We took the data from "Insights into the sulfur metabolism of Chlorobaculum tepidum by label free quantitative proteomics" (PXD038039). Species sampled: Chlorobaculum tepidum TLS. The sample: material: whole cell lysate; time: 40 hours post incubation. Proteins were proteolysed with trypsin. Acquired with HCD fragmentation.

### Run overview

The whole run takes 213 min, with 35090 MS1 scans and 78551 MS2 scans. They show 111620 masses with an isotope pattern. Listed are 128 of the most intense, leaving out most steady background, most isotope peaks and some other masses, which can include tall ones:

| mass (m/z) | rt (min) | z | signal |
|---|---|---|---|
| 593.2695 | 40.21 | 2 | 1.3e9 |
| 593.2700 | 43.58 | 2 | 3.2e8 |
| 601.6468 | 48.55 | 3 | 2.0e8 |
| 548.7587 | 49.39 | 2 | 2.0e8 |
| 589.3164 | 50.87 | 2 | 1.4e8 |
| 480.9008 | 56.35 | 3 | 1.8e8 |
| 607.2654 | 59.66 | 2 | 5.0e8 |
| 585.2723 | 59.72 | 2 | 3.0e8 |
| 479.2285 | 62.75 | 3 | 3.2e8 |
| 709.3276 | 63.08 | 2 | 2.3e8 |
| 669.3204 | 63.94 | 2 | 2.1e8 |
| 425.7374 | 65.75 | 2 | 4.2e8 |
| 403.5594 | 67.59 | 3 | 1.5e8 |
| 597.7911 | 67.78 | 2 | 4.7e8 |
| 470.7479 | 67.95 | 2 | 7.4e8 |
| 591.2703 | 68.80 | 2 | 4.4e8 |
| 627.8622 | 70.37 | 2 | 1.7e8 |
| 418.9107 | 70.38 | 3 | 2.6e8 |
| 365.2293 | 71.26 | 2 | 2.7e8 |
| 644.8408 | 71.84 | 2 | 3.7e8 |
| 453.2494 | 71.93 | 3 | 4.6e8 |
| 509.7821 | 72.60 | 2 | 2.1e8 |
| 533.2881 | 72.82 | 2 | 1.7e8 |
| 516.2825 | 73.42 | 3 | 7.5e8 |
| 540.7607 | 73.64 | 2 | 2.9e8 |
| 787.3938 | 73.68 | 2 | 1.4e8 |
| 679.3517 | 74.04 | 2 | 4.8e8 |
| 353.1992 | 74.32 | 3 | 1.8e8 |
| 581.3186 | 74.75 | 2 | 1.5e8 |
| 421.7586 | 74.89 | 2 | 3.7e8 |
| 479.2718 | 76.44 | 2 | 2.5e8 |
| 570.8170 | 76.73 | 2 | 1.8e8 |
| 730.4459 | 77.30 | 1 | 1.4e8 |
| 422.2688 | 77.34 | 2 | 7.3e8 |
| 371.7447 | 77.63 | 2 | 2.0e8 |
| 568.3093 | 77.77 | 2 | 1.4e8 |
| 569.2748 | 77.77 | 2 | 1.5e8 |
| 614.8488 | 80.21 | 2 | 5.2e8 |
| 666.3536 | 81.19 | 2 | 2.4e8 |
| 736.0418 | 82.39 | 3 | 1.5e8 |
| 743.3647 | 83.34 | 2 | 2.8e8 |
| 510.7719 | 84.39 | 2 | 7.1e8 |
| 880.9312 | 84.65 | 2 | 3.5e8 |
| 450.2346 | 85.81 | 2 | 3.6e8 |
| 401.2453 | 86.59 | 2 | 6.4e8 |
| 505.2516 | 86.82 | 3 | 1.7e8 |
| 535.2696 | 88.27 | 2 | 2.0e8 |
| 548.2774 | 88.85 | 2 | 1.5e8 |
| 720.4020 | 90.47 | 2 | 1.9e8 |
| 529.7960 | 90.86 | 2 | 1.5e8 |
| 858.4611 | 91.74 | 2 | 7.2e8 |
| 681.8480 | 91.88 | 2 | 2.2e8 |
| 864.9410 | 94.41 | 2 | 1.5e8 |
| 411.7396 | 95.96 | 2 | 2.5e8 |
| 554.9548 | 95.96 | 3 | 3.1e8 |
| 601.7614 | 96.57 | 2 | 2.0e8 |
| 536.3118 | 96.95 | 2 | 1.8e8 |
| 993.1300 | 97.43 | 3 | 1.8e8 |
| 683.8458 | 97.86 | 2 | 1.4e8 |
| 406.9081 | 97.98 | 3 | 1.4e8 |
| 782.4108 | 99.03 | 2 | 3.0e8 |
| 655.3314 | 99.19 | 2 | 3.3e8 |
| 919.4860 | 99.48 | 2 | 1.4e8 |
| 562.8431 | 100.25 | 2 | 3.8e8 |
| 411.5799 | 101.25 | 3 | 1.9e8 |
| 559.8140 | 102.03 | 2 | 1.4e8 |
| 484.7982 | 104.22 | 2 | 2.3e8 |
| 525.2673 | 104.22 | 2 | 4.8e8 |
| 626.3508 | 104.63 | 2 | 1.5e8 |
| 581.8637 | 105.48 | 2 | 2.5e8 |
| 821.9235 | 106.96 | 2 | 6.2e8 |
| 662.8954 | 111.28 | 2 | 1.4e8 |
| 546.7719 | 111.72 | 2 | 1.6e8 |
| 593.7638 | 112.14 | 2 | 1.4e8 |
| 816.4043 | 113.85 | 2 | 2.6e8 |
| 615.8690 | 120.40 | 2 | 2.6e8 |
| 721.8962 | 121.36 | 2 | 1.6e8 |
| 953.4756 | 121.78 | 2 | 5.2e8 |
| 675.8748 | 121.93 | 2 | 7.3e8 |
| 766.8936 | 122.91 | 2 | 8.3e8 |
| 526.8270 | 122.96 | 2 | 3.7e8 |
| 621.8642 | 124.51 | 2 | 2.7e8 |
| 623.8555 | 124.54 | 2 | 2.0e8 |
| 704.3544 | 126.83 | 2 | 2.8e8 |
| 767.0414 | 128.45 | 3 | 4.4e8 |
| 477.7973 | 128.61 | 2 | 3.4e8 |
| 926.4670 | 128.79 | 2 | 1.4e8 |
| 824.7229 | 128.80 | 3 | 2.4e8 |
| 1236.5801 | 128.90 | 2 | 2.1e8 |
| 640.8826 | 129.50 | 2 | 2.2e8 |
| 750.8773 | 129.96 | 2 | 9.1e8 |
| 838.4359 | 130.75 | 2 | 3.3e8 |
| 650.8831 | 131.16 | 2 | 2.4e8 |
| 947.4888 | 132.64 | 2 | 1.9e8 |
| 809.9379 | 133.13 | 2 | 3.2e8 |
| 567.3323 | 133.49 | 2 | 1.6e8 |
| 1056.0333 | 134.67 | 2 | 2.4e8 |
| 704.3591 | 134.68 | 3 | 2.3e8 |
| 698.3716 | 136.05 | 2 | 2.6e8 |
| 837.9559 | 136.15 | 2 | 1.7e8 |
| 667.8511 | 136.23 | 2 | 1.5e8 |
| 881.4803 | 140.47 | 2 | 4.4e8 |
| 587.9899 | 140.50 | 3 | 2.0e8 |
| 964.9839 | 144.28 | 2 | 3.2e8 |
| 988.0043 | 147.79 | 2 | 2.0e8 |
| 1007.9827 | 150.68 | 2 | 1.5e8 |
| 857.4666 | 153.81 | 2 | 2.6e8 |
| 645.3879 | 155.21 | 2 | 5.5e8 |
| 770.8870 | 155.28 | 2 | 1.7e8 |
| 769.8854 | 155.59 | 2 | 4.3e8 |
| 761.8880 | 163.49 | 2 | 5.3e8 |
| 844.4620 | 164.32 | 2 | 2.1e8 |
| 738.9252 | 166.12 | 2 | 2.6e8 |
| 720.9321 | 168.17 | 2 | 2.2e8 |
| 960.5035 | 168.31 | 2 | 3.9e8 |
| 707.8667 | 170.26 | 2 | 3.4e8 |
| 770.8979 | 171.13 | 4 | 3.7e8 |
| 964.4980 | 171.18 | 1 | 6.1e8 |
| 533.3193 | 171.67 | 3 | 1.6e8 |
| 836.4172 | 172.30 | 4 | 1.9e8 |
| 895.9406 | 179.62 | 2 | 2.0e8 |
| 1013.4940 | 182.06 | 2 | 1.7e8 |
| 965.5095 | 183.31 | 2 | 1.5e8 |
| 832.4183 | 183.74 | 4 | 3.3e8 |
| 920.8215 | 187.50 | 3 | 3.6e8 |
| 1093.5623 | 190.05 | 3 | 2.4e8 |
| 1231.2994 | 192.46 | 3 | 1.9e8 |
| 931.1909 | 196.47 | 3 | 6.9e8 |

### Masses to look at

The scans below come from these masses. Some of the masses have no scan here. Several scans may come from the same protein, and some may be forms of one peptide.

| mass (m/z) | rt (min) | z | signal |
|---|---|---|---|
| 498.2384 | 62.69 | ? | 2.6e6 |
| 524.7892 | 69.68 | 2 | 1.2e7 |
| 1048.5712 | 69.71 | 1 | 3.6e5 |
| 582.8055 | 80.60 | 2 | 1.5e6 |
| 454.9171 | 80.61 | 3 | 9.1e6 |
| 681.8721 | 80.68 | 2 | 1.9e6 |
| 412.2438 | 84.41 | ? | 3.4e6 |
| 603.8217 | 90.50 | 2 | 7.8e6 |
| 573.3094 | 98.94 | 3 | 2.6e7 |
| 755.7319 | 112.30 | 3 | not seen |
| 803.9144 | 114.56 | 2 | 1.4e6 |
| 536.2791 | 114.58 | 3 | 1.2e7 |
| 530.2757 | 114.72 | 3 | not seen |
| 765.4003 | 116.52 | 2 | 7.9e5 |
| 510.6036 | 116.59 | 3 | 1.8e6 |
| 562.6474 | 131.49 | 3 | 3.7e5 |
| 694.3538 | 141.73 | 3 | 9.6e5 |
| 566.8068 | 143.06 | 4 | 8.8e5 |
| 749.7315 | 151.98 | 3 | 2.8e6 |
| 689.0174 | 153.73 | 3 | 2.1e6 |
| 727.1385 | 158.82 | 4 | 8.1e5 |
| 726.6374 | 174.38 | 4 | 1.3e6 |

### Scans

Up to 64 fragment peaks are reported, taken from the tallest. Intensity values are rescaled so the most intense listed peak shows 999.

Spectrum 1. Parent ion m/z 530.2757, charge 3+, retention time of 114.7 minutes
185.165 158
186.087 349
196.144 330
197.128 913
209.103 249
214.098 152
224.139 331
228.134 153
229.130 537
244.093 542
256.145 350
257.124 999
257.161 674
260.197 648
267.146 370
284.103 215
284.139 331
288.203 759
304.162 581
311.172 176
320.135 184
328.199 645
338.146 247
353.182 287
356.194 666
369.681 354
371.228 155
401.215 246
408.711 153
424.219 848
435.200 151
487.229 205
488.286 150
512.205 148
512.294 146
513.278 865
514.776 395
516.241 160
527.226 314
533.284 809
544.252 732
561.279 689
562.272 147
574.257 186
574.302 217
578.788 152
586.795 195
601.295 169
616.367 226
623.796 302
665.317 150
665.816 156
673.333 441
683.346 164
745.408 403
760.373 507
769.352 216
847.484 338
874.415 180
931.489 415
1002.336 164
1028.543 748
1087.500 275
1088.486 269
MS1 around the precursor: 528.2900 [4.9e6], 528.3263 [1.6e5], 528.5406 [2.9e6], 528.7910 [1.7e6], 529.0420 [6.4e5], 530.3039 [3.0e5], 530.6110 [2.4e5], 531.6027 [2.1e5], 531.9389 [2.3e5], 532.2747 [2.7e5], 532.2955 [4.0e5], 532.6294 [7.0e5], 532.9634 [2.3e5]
Interpretation: QLE[Dehydrated]AHPWENIEIK, 50% / another sequence or form, 50%
From: 30S ribosomal protein S1 (rpsA, Q8KFN4), if the peptide is right
Labelled peaks: 224.139 -> b2-H2O; 260.197 -> y2; 320.135 -> int E[Dehydrated]AH; 353.182 -> b3; 371.228 -> y3-H2O; 424.219 -> b4; 487.229 -> b8++; 514.776 -> y8++; 527.226 -> int PWEN; 533.284 -> a5; 544.252 -> b9++; 561.279 -> b5; 574.302 -> y9-H2O++; 616.367 -> y5; 665.317 -> b11++; 665.816 -> b11++ isotope; 745.408 -> y6; 769.352 -> int PWENIE; 931.489 -> y7; 1028.543 -> y8; 1087.500 -> b9

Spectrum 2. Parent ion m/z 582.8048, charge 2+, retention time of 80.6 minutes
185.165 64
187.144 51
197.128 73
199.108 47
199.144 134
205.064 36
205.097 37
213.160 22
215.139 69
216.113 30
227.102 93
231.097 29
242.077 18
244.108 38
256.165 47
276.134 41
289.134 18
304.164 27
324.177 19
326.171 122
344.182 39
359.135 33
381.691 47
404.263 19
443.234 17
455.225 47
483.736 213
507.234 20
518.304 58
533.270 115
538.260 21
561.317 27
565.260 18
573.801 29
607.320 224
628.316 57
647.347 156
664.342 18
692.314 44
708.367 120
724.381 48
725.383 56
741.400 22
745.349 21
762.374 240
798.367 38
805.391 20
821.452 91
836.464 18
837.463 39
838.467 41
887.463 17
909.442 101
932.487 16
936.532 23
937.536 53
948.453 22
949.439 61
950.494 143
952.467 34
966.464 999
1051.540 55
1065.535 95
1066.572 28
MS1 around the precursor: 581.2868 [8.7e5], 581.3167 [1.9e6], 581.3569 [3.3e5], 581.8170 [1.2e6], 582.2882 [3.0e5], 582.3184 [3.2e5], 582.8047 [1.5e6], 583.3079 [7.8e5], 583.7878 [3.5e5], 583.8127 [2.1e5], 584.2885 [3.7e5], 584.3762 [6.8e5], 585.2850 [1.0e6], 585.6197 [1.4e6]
Interpretation: VVGFDENTKR, 99%
From: 30S ribosomal protein S1 (rpsA, Q8KFN4)
Labelled peaks: 199.144 -> b2; 205.097 -> int GF; 256.165 -> b3; 304.164 -> int VGF; 324.177 -> y5++; 381.691 -> y6++; 404.263 -> y3; 455.225 -> y7++; 483.736 -> y8++; 518.304 -> y4; 533.270 -> y9++; 573.801 -> precursor-H2O++; 647.347 -> y5; 745.349 -> y6-NH3; 762.374 -> y6; 909.442 -> y7; 948.453 -> y8-H2O; 949.439 -> y8-NH3; 966.464 -> y8; 1065.535 -> y9

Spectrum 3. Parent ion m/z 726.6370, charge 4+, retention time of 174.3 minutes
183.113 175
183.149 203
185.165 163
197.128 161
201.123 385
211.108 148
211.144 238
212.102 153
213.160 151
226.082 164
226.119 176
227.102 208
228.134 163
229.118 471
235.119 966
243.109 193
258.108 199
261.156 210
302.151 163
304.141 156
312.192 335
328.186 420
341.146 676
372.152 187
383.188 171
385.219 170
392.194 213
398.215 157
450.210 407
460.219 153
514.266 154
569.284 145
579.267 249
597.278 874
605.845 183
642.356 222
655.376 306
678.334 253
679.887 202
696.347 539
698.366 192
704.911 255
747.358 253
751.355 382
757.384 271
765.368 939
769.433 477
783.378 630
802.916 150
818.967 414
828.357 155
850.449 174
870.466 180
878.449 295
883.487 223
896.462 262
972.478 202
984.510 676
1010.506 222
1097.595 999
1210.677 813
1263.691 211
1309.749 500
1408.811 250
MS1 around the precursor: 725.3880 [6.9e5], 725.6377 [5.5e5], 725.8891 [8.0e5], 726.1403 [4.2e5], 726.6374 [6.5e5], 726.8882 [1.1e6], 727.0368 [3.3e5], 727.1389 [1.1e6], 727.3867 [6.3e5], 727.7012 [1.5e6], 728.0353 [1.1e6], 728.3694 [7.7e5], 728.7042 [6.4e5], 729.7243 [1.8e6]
Interpretation: HPSQFVSLNQEVEVVILNIDKEHTK, 99%
From: 30S ribosomal protein S1 (rpsA, Q8KFN4)
Labelled peaks: 183.113 -> int SL-H2O; 185.165 -> int VI-CO; 201.123 -> int SL; 211.108 -> int EV-H2O; 213.160 -> int VI; 228.134 -> int LN; 229.118 -> int EV; 235.119 -> b2; 243.109 -> int NQ; 258.108 -> int QE; 304.141 -> b3-H2O; 328.186 -> int VEV; 372.152 -> int NQE; 383.188 -> b7-H2O++; 385.219 -> y3; 392.194 -> b7++; 450.210 -> b4; 460.219 -> int PSQF; 514.266 -> y4; 569.284 -> a5; 579.267 -> b5-H2O; 597.278 -> b5; 605.845 -> y10++; 642.356 -> y5; 655.376 -> y11++; 678.334 -> b6-H2O; 696.347 -> b6; 704.911 -> y12++; 757.384 -> y6; 765.368 -> b7-H2O; 769.433 -> y13++; 783.378 -> b7; 818.967 -> y14++; 870.466 -> y7; 878.449 -> b8-H2O; 883.487 -> y15++; 896.462 -> b8; 984.510 -> y8; 1010.506 -> b9; 1097.595 -> y9; 1210.677 -> y10; 1309.749 -> y11; 1408.811 -> y12

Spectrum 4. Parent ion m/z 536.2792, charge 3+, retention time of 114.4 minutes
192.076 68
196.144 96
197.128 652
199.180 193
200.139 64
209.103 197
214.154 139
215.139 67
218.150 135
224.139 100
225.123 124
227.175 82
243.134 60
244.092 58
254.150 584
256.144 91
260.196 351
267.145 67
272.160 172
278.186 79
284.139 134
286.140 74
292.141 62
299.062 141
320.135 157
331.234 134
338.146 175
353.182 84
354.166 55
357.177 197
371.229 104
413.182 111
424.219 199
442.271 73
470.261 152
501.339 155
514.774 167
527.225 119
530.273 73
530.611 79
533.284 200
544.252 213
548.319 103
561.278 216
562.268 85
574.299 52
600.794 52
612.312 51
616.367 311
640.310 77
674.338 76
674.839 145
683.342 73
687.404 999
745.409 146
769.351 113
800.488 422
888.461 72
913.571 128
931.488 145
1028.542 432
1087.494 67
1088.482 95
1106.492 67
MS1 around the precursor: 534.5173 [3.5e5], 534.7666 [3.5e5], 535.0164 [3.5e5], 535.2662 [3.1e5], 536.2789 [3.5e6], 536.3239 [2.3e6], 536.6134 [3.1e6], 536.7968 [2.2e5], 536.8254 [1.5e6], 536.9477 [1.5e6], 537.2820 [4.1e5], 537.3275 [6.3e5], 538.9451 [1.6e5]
Interpretation: QLEAHPWENIEIK, 99%
From: 30S ribosomal protein S1 (rpsA, Q8KFN4)
Labelled peaks: 214.154 -> a2; 224.139 -> b2-H2O; 225.123 -> b2-NH3; 260.196 -> y2; 320.135 -> int EAH-H2O; 338.146 -> int EAH; 353.182 -> b3-H2O; 354.166 -> b3-NH3; 357.177 -> int ENI; 371.229 -> y3-H2O; 413.182 -> int PWE; 424.219 -> b4-H2O; 470.261 -> int NIEI; 514.774 -> y8++; 527.225 -> int PWEN; 530.273 -> precursor-H2O+++; 530.611 -> precursor-H2O+++ isotope; 544.252 -> b9-H2O++; 561.278 -> b5-H2O; 574.299 -> y9-H2O++; 600.794 -> b10-H2O++; 616.367 -> y5; 640.310 -> int PWENI; 674.338 -> y11-H2O++; 683.342 -> y11++; 745.409 -> y6; 769.351 -> int PWENIE; 931.488 -> y7; 1028.542 -> y8; 1087.494 -> b9-H2O; 1088.482 -> b9-NH3
Likely interfering peptide: GTLIADGLIAK, 2+, precursor 536.32. Ions: 218.150 -> y2; 272.160 -> b3; 331.234 -> y3; 501.339 -> y5; 687.404 -> y7; 800.488 -> y8; 913.571 -> y9

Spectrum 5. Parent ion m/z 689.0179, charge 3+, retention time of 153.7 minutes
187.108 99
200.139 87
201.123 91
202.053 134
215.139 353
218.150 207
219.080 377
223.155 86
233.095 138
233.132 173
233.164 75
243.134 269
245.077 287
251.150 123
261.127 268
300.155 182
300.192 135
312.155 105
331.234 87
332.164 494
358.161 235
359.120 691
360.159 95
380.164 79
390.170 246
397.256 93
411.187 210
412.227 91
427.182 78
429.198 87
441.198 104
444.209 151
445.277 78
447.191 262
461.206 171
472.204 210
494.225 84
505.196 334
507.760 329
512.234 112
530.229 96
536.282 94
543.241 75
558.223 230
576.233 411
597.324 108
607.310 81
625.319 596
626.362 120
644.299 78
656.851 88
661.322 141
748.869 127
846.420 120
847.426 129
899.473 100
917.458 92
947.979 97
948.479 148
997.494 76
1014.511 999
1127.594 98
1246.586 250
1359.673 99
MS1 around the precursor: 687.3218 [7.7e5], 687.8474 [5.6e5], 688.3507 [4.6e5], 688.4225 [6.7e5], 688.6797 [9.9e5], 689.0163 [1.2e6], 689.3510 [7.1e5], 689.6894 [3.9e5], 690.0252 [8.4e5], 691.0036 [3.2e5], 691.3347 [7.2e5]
Interpretation: GIEGLVHISEMSWTQHIK, 90%
From: 30S ribosomal protein S1 (rpsA, Q8KFN4)
Labelled peaks: 300.155 -> b3; 397.256 -> y3; 626.362 -> y5; 748.869 -> y12++; 899.473 -> y7; 947.979 -> y16++; 948.479 -> y16++ isotope; 1246.586 -> y10; 1359.673 -> y11
Likely interfering peptide: LESDLTMFIPAGSGHSVFR, 3+, precursor 688.68. Ions: 243.134 -> b2; 846.420 -> y8; 917.458 -> y9; 1014.511 -> y10; 1127.594 -> y11

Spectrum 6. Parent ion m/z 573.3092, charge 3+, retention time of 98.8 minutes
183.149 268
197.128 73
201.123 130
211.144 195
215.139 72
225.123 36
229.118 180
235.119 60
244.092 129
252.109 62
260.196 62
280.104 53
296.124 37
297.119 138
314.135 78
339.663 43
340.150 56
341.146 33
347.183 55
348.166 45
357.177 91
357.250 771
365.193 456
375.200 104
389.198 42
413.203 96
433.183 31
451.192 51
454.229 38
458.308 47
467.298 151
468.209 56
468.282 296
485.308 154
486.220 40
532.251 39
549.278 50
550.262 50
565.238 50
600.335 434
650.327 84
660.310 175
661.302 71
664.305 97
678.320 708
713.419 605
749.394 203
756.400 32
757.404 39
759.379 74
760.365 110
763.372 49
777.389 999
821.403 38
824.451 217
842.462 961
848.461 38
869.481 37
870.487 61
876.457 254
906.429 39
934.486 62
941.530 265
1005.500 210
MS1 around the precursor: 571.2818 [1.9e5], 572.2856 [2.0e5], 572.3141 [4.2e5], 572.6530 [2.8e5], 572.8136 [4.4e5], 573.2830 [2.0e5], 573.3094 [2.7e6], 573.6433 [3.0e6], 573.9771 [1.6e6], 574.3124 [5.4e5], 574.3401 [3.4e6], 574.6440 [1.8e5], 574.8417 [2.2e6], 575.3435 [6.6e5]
Interpretation: INHPSEVVELDQPIK, 99%
From: 30S ribosomal protein S1 (rpsA, Q8KFN4)
Labelled peaks: 183.149 -> int PI-CO; 201.123 -> int EV-CO; 211.144 -> int PI; 229.118 -> int EV; 235.119 -> int HP; 244.092 -> int DQ; 252.109 -> int NH; 260.196 -> y2; 296.124 -> int PSE-H2O; 314.135 -> int PSE; 339.663 -> b6++; 341.146 -> int DQP; 347.183 -> b3-H2O; 348.166 -> b3-NH3; 357.177 -> int LDQ; 357.250 -> y3; 365.193 -> b3; 389.198 -> b7++; 413.203 -> int PSEV; 451.192 -> int HPSE; 454.229 -> int LDQP; 467.298 -> y4-H2O; 468.282 -> y4-NH3; 485.308 -> y4; 486.220 -> int ELDQ; 532.251 -> b5-NH3; 549.278 -> b5; 600.335 -> y5; 650.327 -> a6; 660.310 -> b6-H2O; 678.320 -> b6; 713.419 -> y6; 749.394 -> a7; 759.379 -> b7-H2O; 760.365 -> b7-NH3; 777.389 -> b7; 824.451 -> y7-H2O; 842.462 -> y7; 848.461 -> a8; 876.457 -> b8; 941.530 -> y8; 1005.500 -> b9

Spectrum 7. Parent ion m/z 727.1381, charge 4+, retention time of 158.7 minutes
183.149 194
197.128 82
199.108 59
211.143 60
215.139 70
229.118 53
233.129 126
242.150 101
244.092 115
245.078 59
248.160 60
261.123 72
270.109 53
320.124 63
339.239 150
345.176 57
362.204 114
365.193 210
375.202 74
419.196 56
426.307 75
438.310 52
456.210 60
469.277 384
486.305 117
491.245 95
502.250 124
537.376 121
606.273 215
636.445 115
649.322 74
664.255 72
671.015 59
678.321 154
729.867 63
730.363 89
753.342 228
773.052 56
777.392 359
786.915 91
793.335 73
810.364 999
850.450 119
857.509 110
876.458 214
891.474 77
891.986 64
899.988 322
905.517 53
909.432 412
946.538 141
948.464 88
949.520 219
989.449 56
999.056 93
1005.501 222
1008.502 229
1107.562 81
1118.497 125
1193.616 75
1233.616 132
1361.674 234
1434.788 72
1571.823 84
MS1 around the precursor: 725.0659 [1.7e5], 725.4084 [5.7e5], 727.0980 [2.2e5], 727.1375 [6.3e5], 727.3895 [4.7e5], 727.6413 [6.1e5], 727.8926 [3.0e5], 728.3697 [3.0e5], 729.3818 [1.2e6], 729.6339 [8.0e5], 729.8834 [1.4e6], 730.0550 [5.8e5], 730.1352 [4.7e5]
Against scan 6, this peptide measures about 1187.62 Da heavier. The peaks in common include scan 6's b3, b6, b7, b8 and b9.
Interpretation: INHPSEVVELDQPIKVVVVGFDENTK, 99%
From: 30S ribosomal protein S1 (rpsA, Q8KFN4)
Labelled peaks: 183.149 -> int PI-CO; 211.143 -> int PI; 229.118 -> int EV; 244.092 -> int DQ; 245.078 -> int DE; 248.160 -> y2; 320.124 -> int GFD; 339.239 -> int PIK; 345.176 -> y3-NH3; 362.204 -> y3; 365.193 -> b3; 419.196 -> int VGFD; 426.307 -> int KVVV; 438.310 -> int PIKV; 491.245 -> y4; 537.376 -> int PIKVV; 606.273 -> y5; 636.445 -> int PIKVVV; 678.321 -> b6; 729.867 -> b13++; 730.363 -> b13++ isotope; 753.342 -> y6; 777.392 -> b7; 793.335 -> y7-NH3; 810.364 -> y7; 850.450 -> b15++; 876.458 -> b8; 891.474 -> b16-NH3++; 899.988 -> b16++; 909.432 -> y8; 949.520 -> b17++; 999.056 -> b18++; 1005.501 -> b9; 1008.502 -> y9; 1107.562 -> y10; 1233.616 -> b11; 1361.674 -> b12; 1571.823 -> b14

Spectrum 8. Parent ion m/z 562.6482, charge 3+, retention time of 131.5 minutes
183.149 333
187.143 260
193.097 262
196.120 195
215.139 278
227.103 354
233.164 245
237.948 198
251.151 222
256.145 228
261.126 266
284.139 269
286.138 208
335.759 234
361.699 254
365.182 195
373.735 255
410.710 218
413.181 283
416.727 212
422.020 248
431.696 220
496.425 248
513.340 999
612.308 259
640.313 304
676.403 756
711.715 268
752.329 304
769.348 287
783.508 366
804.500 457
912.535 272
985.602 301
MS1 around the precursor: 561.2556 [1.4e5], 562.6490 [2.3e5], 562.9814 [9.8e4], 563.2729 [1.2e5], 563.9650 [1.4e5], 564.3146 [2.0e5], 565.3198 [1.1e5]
Interpretation: PWENIEIKYPVGIK, 99%
From: 30S ribosomal protein S1 (rpsA, Q8KFN4)
Labelled peaks: 256.145 -> a2; 284.139 -> b2; 413.181 -> b3; 513.340 -> y5; 640.313 -> b5; 676.403 -> y6; 752.329 -> b6-NH3; 769.348 -> b6; 804.500 -> y7

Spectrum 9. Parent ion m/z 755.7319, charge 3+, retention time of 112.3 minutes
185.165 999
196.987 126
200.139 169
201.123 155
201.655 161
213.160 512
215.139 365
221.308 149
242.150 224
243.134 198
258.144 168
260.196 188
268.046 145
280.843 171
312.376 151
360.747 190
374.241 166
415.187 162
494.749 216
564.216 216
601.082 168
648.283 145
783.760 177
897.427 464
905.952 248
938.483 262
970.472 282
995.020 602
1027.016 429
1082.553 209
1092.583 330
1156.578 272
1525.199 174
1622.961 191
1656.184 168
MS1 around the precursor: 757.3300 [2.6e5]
Interpretation: VILEEEYAAKREEM[Oxidation]LANIK, 90%
From: 30S ribosomal protein S1 (rpsA, Q8KFN4)
Labelled peaks: 185.165 -> a2; 213.160 -> b2; 260.196 -> y2; 374.241 -> y3; 905.952 -> y15++; 970.472 -> y16++; 995.020 -> y17-CH4SO++; 1027.016 -> y17++

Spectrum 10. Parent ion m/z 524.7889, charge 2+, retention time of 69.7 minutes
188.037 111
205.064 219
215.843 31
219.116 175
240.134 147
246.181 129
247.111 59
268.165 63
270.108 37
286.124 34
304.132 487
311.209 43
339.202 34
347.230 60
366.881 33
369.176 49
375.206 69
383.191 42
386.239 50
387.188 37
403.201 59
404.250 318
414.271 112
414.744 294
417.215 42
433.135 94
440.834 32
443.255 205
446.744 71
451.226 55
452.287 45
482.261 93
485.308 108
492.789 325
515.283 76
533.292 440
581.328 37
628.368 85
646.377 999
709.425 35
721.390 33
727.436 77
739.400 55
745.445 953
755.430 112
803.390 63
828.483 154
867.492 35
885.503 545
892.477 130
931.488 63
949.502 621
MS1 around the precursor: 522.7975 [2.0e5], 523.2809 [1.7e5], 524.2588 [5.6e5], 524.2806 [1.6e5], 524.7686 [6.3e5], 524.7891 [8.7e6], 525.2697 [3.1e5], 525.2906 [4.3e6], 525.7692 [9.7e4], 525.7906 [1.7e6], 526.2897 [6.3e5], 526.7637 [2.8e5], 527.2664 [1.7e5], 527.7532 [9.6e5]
Interpretation: VGM[Oxidation]VLEGTVK, 99%
From: 30S ribosomal protein S1 (rpsA, Q8KFN4)
Labelled peaks: 205.064 -> int GM[Oxidation]; 219.116 -> int M[Oxidation]V-CO; 240.134 -> b3-CH4SO; 246.181 -> y2; 247.111 -> int M[Oxidation]V; 286.124 -> b3-H2O; 304.132 -> b3; 339.202 -> b4-CH4SO; 347.230 -> y3; 375.206 -> a4; 386.239 -> y4-H2O; 387.188 -> int EGTV; 403.201 -> b4; 404.250 -> y4; 414.744 -> y8-CH4SO++; 417.215 -> int GM[Oxidation]VL; 446.744 -> y8++; 452.287 -> b5-CH4SO; 492.789 -> precursor-CH4SO++; 515.283 -> y5-H2O; 533.292 -> y5; 581.328 -> b6-CH4SO; 628.368 -> y6-H2O; 646.377 -> y6; 727.436 -> y7-H2O; 739.400 -> b8-CH4SO; 745.445 -> y7; 803.390 -> b8; 828.483 -> y8-CH4SO; 885.503 -> y9-CH4SO; 892.477 -> y8; 931.488 -> y9-H2O; 949.502 -> y9

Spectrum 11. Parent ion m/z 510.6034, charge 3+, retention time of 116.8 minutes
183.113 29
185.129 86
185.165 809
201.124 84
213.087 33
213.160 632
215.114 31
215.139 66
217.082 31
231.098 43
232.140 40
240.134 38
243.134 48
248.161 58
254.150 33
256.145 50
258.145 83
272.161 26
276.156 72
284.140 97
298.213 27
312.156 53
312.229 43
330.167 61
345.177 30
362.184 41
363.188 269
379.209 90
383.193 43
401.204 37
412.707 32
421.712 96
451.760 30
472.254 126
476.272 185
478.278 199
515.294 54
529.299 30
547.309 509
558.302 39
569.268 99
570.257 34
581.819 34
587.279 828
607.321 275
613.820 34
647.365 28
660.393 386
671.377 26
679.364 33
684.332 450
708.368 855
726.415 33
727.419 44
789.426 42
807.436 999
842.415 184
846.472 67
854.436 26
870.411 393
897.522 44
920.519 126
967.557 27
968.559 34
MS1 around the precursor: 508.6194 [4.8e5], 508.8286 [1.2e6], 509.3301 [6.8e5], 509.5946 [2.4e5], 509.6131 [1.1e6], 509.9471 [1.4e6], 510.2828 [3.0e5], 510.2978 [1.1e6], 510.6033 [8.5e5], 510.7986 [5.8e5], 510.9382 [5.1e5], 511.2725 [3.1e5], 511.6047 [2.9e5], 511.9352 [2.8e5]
Interpretation: RVSEDPWIALSEK, 99%
From: 30S ribosomal protein S1 (rpsA, Q8KFN4)
Labelled peaks: 254.150 -> int ALS-H2O; 258.145 -> y2-H2O; 272.161 -> int ALS; 276.156 -> y2; 298.213 -> int IAL; 312.156 -> int LSE-H2O; 330.167 -> int LSE; 345.177 -> y3-H2O; 363.188 -> y3; 401.204 -> int ALSE; 472.254 -> b4; 476.272 -> y4; 529.299 -> y5-H2O; 547.309 -> y5; 569.268 -> b5-H2O; 570.257 -> b5-NH3; 587.279 -> b5; 660.393 -> y6; 684.332 -> b6; 842.415 -> a7; 846.472 -> y7; 870.411 -> b7
Likely interfering peptide: VLVTEVFGR, 2+, precursor 510.30. Ions: 213.160 -> b2; 232.140 -> y2; 312.229 -> b3; 379.209 -> y3; 478.278 -> y4; 607.321 -> y5; 708.368 -> y6; 807.436 -> y7; 920.519 -> y8

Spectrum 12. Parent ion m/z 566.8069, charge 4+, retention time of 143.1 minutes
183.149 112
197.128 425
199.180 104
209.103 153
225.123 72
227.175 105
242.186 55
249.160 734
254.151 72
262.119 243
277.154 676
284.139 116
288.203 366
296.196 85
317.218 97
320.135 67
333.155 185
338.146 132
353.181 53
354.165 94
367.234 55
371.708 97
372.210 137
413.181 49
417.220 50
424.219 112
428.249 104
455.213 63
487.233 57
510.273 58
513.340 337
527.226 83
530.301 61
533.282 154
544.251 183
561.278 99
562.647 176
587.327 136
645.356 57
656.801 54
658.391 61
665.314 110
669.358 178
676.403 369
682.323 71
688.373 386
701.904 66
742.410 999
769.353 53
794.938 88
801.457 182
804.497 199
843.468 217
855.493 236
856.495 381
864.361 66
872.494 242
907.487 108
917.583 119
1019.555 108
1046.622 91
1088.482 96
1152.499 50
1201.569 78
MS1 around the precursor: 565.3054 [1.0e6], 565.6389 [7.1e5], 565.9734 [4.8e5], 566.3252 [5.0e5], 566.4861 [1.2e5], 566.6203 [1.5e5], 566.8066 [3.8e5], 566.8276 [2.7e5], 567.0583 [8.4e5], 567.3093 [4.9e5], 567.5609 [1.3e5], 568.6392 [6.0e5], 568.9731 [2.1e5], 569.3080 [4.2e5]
Against scan 8, the neutral mass is about 578.28 Da heavier. Shared peaks include that scan's y5, y6 and y7.
Interpretation: QLEAHPWENIEIKYPVGIK, 99%
From: 30S ribosomal protein S1 (rpsA, Q8KFN4)
Labelled peaks: 225.123 -> b2-NH3; 242.186 -> y2-H2O; 254.151 -> int PVG; 317.218 -> y3; 320.135 -> int EAH-H2O; 338.146 -> int EAH; 353.181 -> b3-H2O; 354.165 -> b3-NH3; 367.234 -> int PVGI; 413.181 -> int PWE; 424.219 -> b4-H2O; 487.233 -> b8-H2O++; 513.340 -> y5; 527.226 -> int PWEN; 530.301 -> y13+++; 544.251 -> b9-H2O++; 561.278 -> b5-H2O; 562.647 -> y14+++; 665.314 -> b11-H2O++; 676.403 -> y6; 701.904 -> y12++; 769.353 -> int PWENIE; 794.938 -> y13++; 804.497 -> y7; 843.468 -> y14++; 917.583 -> y8; 1046.622 -> y9; 1088.482 -> b9-NH3; 1201.569 -> b10-NH3

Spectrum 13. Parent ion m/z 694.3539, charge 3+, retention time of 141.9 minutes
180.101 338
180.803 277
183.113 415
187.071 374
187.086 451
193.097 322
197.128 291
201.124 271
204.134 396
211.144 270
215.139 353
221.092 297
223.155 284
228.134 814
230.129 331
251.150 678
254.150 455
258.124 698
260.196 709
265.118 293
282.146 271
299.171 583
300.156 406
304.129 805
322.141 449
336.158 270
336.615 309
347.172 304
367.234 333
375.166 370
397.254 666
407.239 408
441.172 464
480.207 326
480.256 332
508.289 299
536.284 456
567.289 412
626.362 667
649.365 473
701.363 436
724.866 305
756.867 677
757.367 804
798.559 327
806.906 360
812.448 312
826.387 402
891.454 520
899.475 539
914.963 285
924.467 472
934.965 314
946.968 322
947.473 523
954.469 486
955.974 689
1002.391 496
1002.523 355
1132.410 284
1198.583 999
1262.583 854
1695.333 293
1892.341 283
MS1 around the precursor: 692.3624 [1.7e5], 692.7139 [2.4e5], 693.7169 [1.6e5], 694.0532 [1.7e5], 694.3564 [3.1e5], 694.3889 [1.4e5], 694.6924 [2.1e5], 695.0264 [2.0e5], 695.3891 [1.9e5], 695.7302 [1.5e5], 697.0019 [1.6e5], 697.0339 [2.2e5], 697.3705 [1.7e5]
Relative to scan 5, the neutral mass is about 16.01 Da heavier. Recurring here: scan 5's b3, y3, y5 and y7. Shifted by that mass, divided by the ion's charge: that scan's y10 to 1262.583, y12++ to 756.867, y16++ to 955.974.
Interpretation: GIEGLVHISEM[Oxidation]SWTQHIK, 99%
From: 30S ribosomal protein S1 (rpsA, Q8KFN4)
Labelled peaks: 260.196 -> y2; 282.146 -> b3-H2O; 300.156 -> b3; 375.166 -> int SWT; 397.254 -> y3; 407.239 -> int GLVH; 480.256 -> int TQHI; 508.289 -> y4-NH3; 626.362 -> y5; 724.866 -> y12-CH4SO++; 756.867 -> y12++; 757.367 -> y12++ isotope; 812.448 -> y6; 891.454 -> y15++; 899.475 -> y7; 946.968 -> y16-H2O++; 947.473 -> y16-H2O++ isotope; 955.974 -> y16++; 1198.583 -> y10-CH4SO; 1262.583 -> y10

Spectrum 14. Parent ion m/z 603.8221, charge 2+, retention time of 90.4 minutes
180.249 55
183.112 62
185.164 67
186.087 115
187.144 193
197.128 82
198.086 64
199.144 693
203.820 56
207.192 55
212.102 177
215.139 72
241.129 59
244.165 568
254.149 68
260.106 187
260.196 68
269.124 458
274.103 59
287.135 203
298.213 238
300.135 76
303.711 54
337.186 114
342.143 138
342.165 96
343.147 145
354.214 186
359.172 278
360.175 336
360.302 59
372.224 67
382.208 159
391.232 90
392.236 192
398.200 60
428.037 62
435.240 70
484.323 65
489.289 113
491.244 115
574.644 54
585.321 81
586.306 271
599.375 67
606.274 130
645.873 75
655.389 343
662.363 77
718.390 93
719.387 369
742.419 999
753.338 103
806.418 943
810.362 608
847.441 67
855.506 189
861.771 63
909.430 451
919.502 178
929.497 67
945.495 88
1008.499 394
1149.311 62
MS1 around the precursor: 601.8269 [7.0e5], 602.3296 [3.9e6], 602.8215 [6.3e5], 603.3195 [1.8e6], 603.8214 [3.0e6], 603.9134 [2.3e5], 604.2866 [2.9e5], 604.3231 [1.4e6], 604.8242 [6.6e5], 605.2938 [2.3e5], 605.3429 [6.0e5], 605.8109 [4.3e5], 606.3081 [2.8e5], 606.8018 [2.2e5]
Against scan 7, the neutral mass is about 1698.89 Da lighter. The peaks in common include that scan's y4, y5, y6, y7, y8 and y9.
Interpretation: VVVVGFDENTK, 99%
From: 30S ribosomal protein S1 (rpsA, Q8KFN4)
Labelled peaks: 199.144 -> b2; 298.213 -> b3; 491.244 -> y4; 606.274 -> y5; 753.338 -> y6; 810.362 -> y7; 909.430 -> y8; 1008.499 -> y9
Likely interfering peptide: GGATLSGGGLM[Oxidation]LR, 2+, precursor 603.32. Ions: 186.087 -> b3; 287.135 -> b4; 435.240 -> y3; 662.363 -> y6; 719.387 -> y7; 806.418 -> y8; 919.502 -> y9

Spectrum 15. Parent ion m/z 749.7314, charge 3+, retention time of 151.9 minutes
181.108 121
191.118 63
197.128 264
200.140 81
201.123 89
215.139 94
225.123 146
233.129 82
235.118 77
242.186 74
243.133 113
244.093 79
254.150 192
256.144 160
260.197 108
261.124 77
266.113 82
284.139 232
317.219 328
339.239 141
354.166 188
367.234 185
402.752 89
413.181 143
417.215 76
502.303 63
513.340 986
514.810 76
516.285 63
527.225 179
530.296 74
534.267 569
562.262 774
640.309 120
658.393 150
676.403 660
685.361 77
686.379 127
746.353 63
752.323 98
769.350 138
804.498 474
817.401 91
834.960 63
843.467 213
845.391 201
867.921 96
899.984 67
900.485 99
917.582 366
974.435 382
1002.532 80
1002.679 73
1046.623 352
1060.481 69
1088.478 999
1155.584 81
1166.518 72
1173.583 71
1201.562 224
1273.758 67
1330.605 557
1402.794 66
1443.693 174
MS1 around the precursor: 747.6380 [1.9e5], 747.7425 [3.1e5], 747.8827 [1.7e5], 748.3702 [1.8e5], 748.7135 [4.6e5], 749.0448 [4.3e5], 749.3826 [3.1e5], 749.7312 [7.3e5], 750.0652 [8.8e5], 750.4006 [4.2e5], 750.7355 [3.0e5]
Relative to scan 12, this peptide measures about 17.03 Da lighter. The peaks in common include that scan's y3, y5, y6, y7, y8, y9 and y14++.
Interpretation: [Gln->pyro-Glu]-QLEAHPWENIEIKYPVGIK, 99%
From: 30S ribosomal protein S1 (rpsA, Q8KFN4)
Labelled peaks: 197.128 -> a2; 215.139 -> int LE-CO; 225.123 -> b2; 233.129 -> int YP-CO; 235.118 -> int HP; 242.186 -> y2-H2O; 243.133 -> int LE; 244.093 -> int EN; 254.150 -> int PVG; 256.144 -> int PW-CO; 260.197 -> y2; 261.124 -> int YP; 284.139 -> int PW; 317.219 -> y3; 354.166 -> b3; 367.234 -> int PVGI; 402.752 -> y7++; 413.181 -> int PWE; 417.215 -> int YPVG; 502.303 -> int IKYP; 513.340 -> y5; 514.810 -> y9-H2O++; 527.225 -> int PWEN; 534.267 -> a5; 562.262 -> b5; 640.309 -> int PWENI; 676.403 -> y6; 769.350 -> int PWENIE; 804.498 -> y7; 817.401 -> a7; 834.960 -> y14-NH3++; 843.467 -> y14++; 845.391 -> b7; 867.921 -> b14++; 917.582 -> y8; 974.435 -> b8; 1046.623 -> y9; 1060.481 -> a9; 1088.478 -> b9; 1201.562 -> b10; 1273.758 -> y11; 1330.605 -> b11; 1402.794 -> y12; 1443.693 -> b12

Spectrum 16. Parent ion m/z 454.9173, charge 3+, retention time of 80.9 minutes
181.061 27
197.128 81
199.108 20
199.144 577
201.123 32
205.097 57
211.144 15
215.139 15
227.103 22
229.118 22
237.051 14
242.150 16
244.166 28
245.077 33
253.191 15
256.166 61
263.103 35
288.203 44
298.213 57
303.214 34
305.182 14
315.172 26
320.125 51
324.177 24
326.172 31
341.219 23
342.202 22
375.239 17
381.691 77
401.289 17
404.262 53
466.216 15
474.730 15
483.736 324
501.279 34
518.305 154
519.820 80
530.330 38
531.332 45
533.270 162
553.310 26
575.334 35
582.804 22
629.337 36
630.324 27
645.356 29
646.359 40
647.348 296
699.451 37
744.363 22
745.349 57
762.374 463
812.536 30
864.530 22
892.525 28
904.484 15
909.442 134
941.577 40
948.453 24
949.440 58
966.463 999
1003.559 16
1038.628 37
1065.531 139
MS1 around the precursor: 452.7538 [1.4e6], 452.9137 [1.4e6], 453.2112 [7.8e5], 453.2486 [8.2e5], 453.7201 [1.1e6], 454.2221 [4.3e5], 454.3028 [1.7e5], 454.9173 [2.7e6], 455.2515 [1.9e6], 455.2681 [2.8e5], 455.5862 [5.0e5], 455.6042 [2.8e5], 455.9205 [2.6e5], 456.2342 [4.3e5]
Compared with scan 14, this peptide measures about 156.10 Da heavier. The peaks in common include scan 14's b2 and b3. Moved by the same mass: scan 14's y4 to 647.348 (y5 here), y5 to 762.374 (y6 here), y6 to 909.442 (y7 here), y7 to 966.463 (y8 here), y8 to 1065.531 (y9 here).
Interpretation: VVVVGFDENTKR, 99%
From: 30S ribosomal protein S1 (rpsA, Q8KFN4)
Labelled peaks: 199.144 -> b2; 205.097 -> int GF; 245.077 -> int DE; 256.166 -> int VVG; 263.103 -> int FD; 298.213 -> b3; 303.214 -> y2; 315.172 -> y5-H2O++; 320.125 -> int GFD; 324.177 -> y5++; 381.691 -> y6++; 404.262 -> y3; 474.730 -> y8-H2O++; 483.736 -> y8++; 501.279 -> y4-NH3; 518.305 -> y4; 533.270 -> y9++; 582.804 -> y10++; 629.337 -> y5-H2O; 630.324 -> y5-NH3; 647.348 -> y5; 744.363 -> y6-H2O; 745.349 -> y6-NH3; 762.374 -> y6; 909.442 -> y7; 948.453 -> y8-H2O; 949.440 -> y8-NH3; 966.463 -> y8; 1065.531 -> y9

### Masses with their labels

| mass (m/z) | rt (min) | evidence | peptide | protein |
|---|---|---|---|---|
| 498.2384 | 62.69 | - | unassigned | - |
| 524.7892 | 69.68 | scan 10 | VGM[Oxidation]VLEGTVK | rpsA |
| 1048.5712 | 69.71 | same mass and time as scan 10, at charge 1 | VGM[Oxidation]VLEGTVK | rpsA |
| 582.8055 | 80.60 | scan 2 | VVGFDENTKR | rpsA |
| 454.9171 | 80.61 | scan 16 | VVVVGFDENTKR | rpsA |
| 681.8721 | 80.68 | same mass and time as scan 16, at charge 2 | VVVVGFDENTKR | rpsA |
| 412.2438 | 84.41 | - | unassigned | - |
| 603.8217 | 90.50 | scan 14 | VVVVGFDENTK | rpsA |
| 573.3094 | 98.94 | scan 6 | INHPSEVVELDQPIK | rpsA |
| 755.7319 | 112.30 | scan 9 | VILEEEYAAKREEM[Oxidation]LANIK | rpsA |
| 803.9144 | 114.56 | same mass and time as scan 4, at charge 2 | QLEAHPWENIEIK | rpsA |
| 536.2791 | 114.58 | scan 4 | QLEAHPWENIEIK | rpsA |
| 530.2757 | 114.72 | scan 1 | QLE[Dehydrated]AHPWENIEIK (uncertain) | rpsA, if the peptide is right |
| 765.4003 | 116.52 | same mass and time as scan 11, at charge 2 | RVSEDPWIALSEK | rpsA |
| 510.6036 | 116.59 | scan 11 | RVSEDPWIALSEK | rpsA |
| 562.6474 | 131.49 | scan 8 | PWENIEIKYPVGIK | rpsA |
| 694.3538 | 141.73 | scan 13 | GIEGLVHISEM[Oxidation]SWTQHIK | rpsA |
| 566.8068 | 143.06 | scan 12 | QLEAHPWENIEIKYPVGIK | rpsA |
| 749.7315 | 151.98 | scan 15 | [Gln->pyro-Glu]-QLEAHPWENIEIKYPVGIK | rpsA |
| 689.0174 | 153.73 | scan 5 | GIEGLVHISEMSWTQHIK | rpsA |
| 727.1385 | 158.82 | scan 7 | INHPSEVVELDQPIKVVVVGFDENTK | rpsA |
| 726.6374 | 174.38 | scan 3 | HPSQFVSLNQEVEVVILNIDKEHTK | rpsA |

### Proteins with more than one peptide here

- Scans 2, 3, 4, 5, 6, 7, 8, 9, 10, 11, 12, 13, 14, 15 and 16: 13 peptides of 30S ribosomal protein S1 (rpsA, Q8KFN4). These scans cover residues 163-191, 219-245, 252-270, 290-332 and 339-351 of its 550 residues. Scan 1 may belong here too.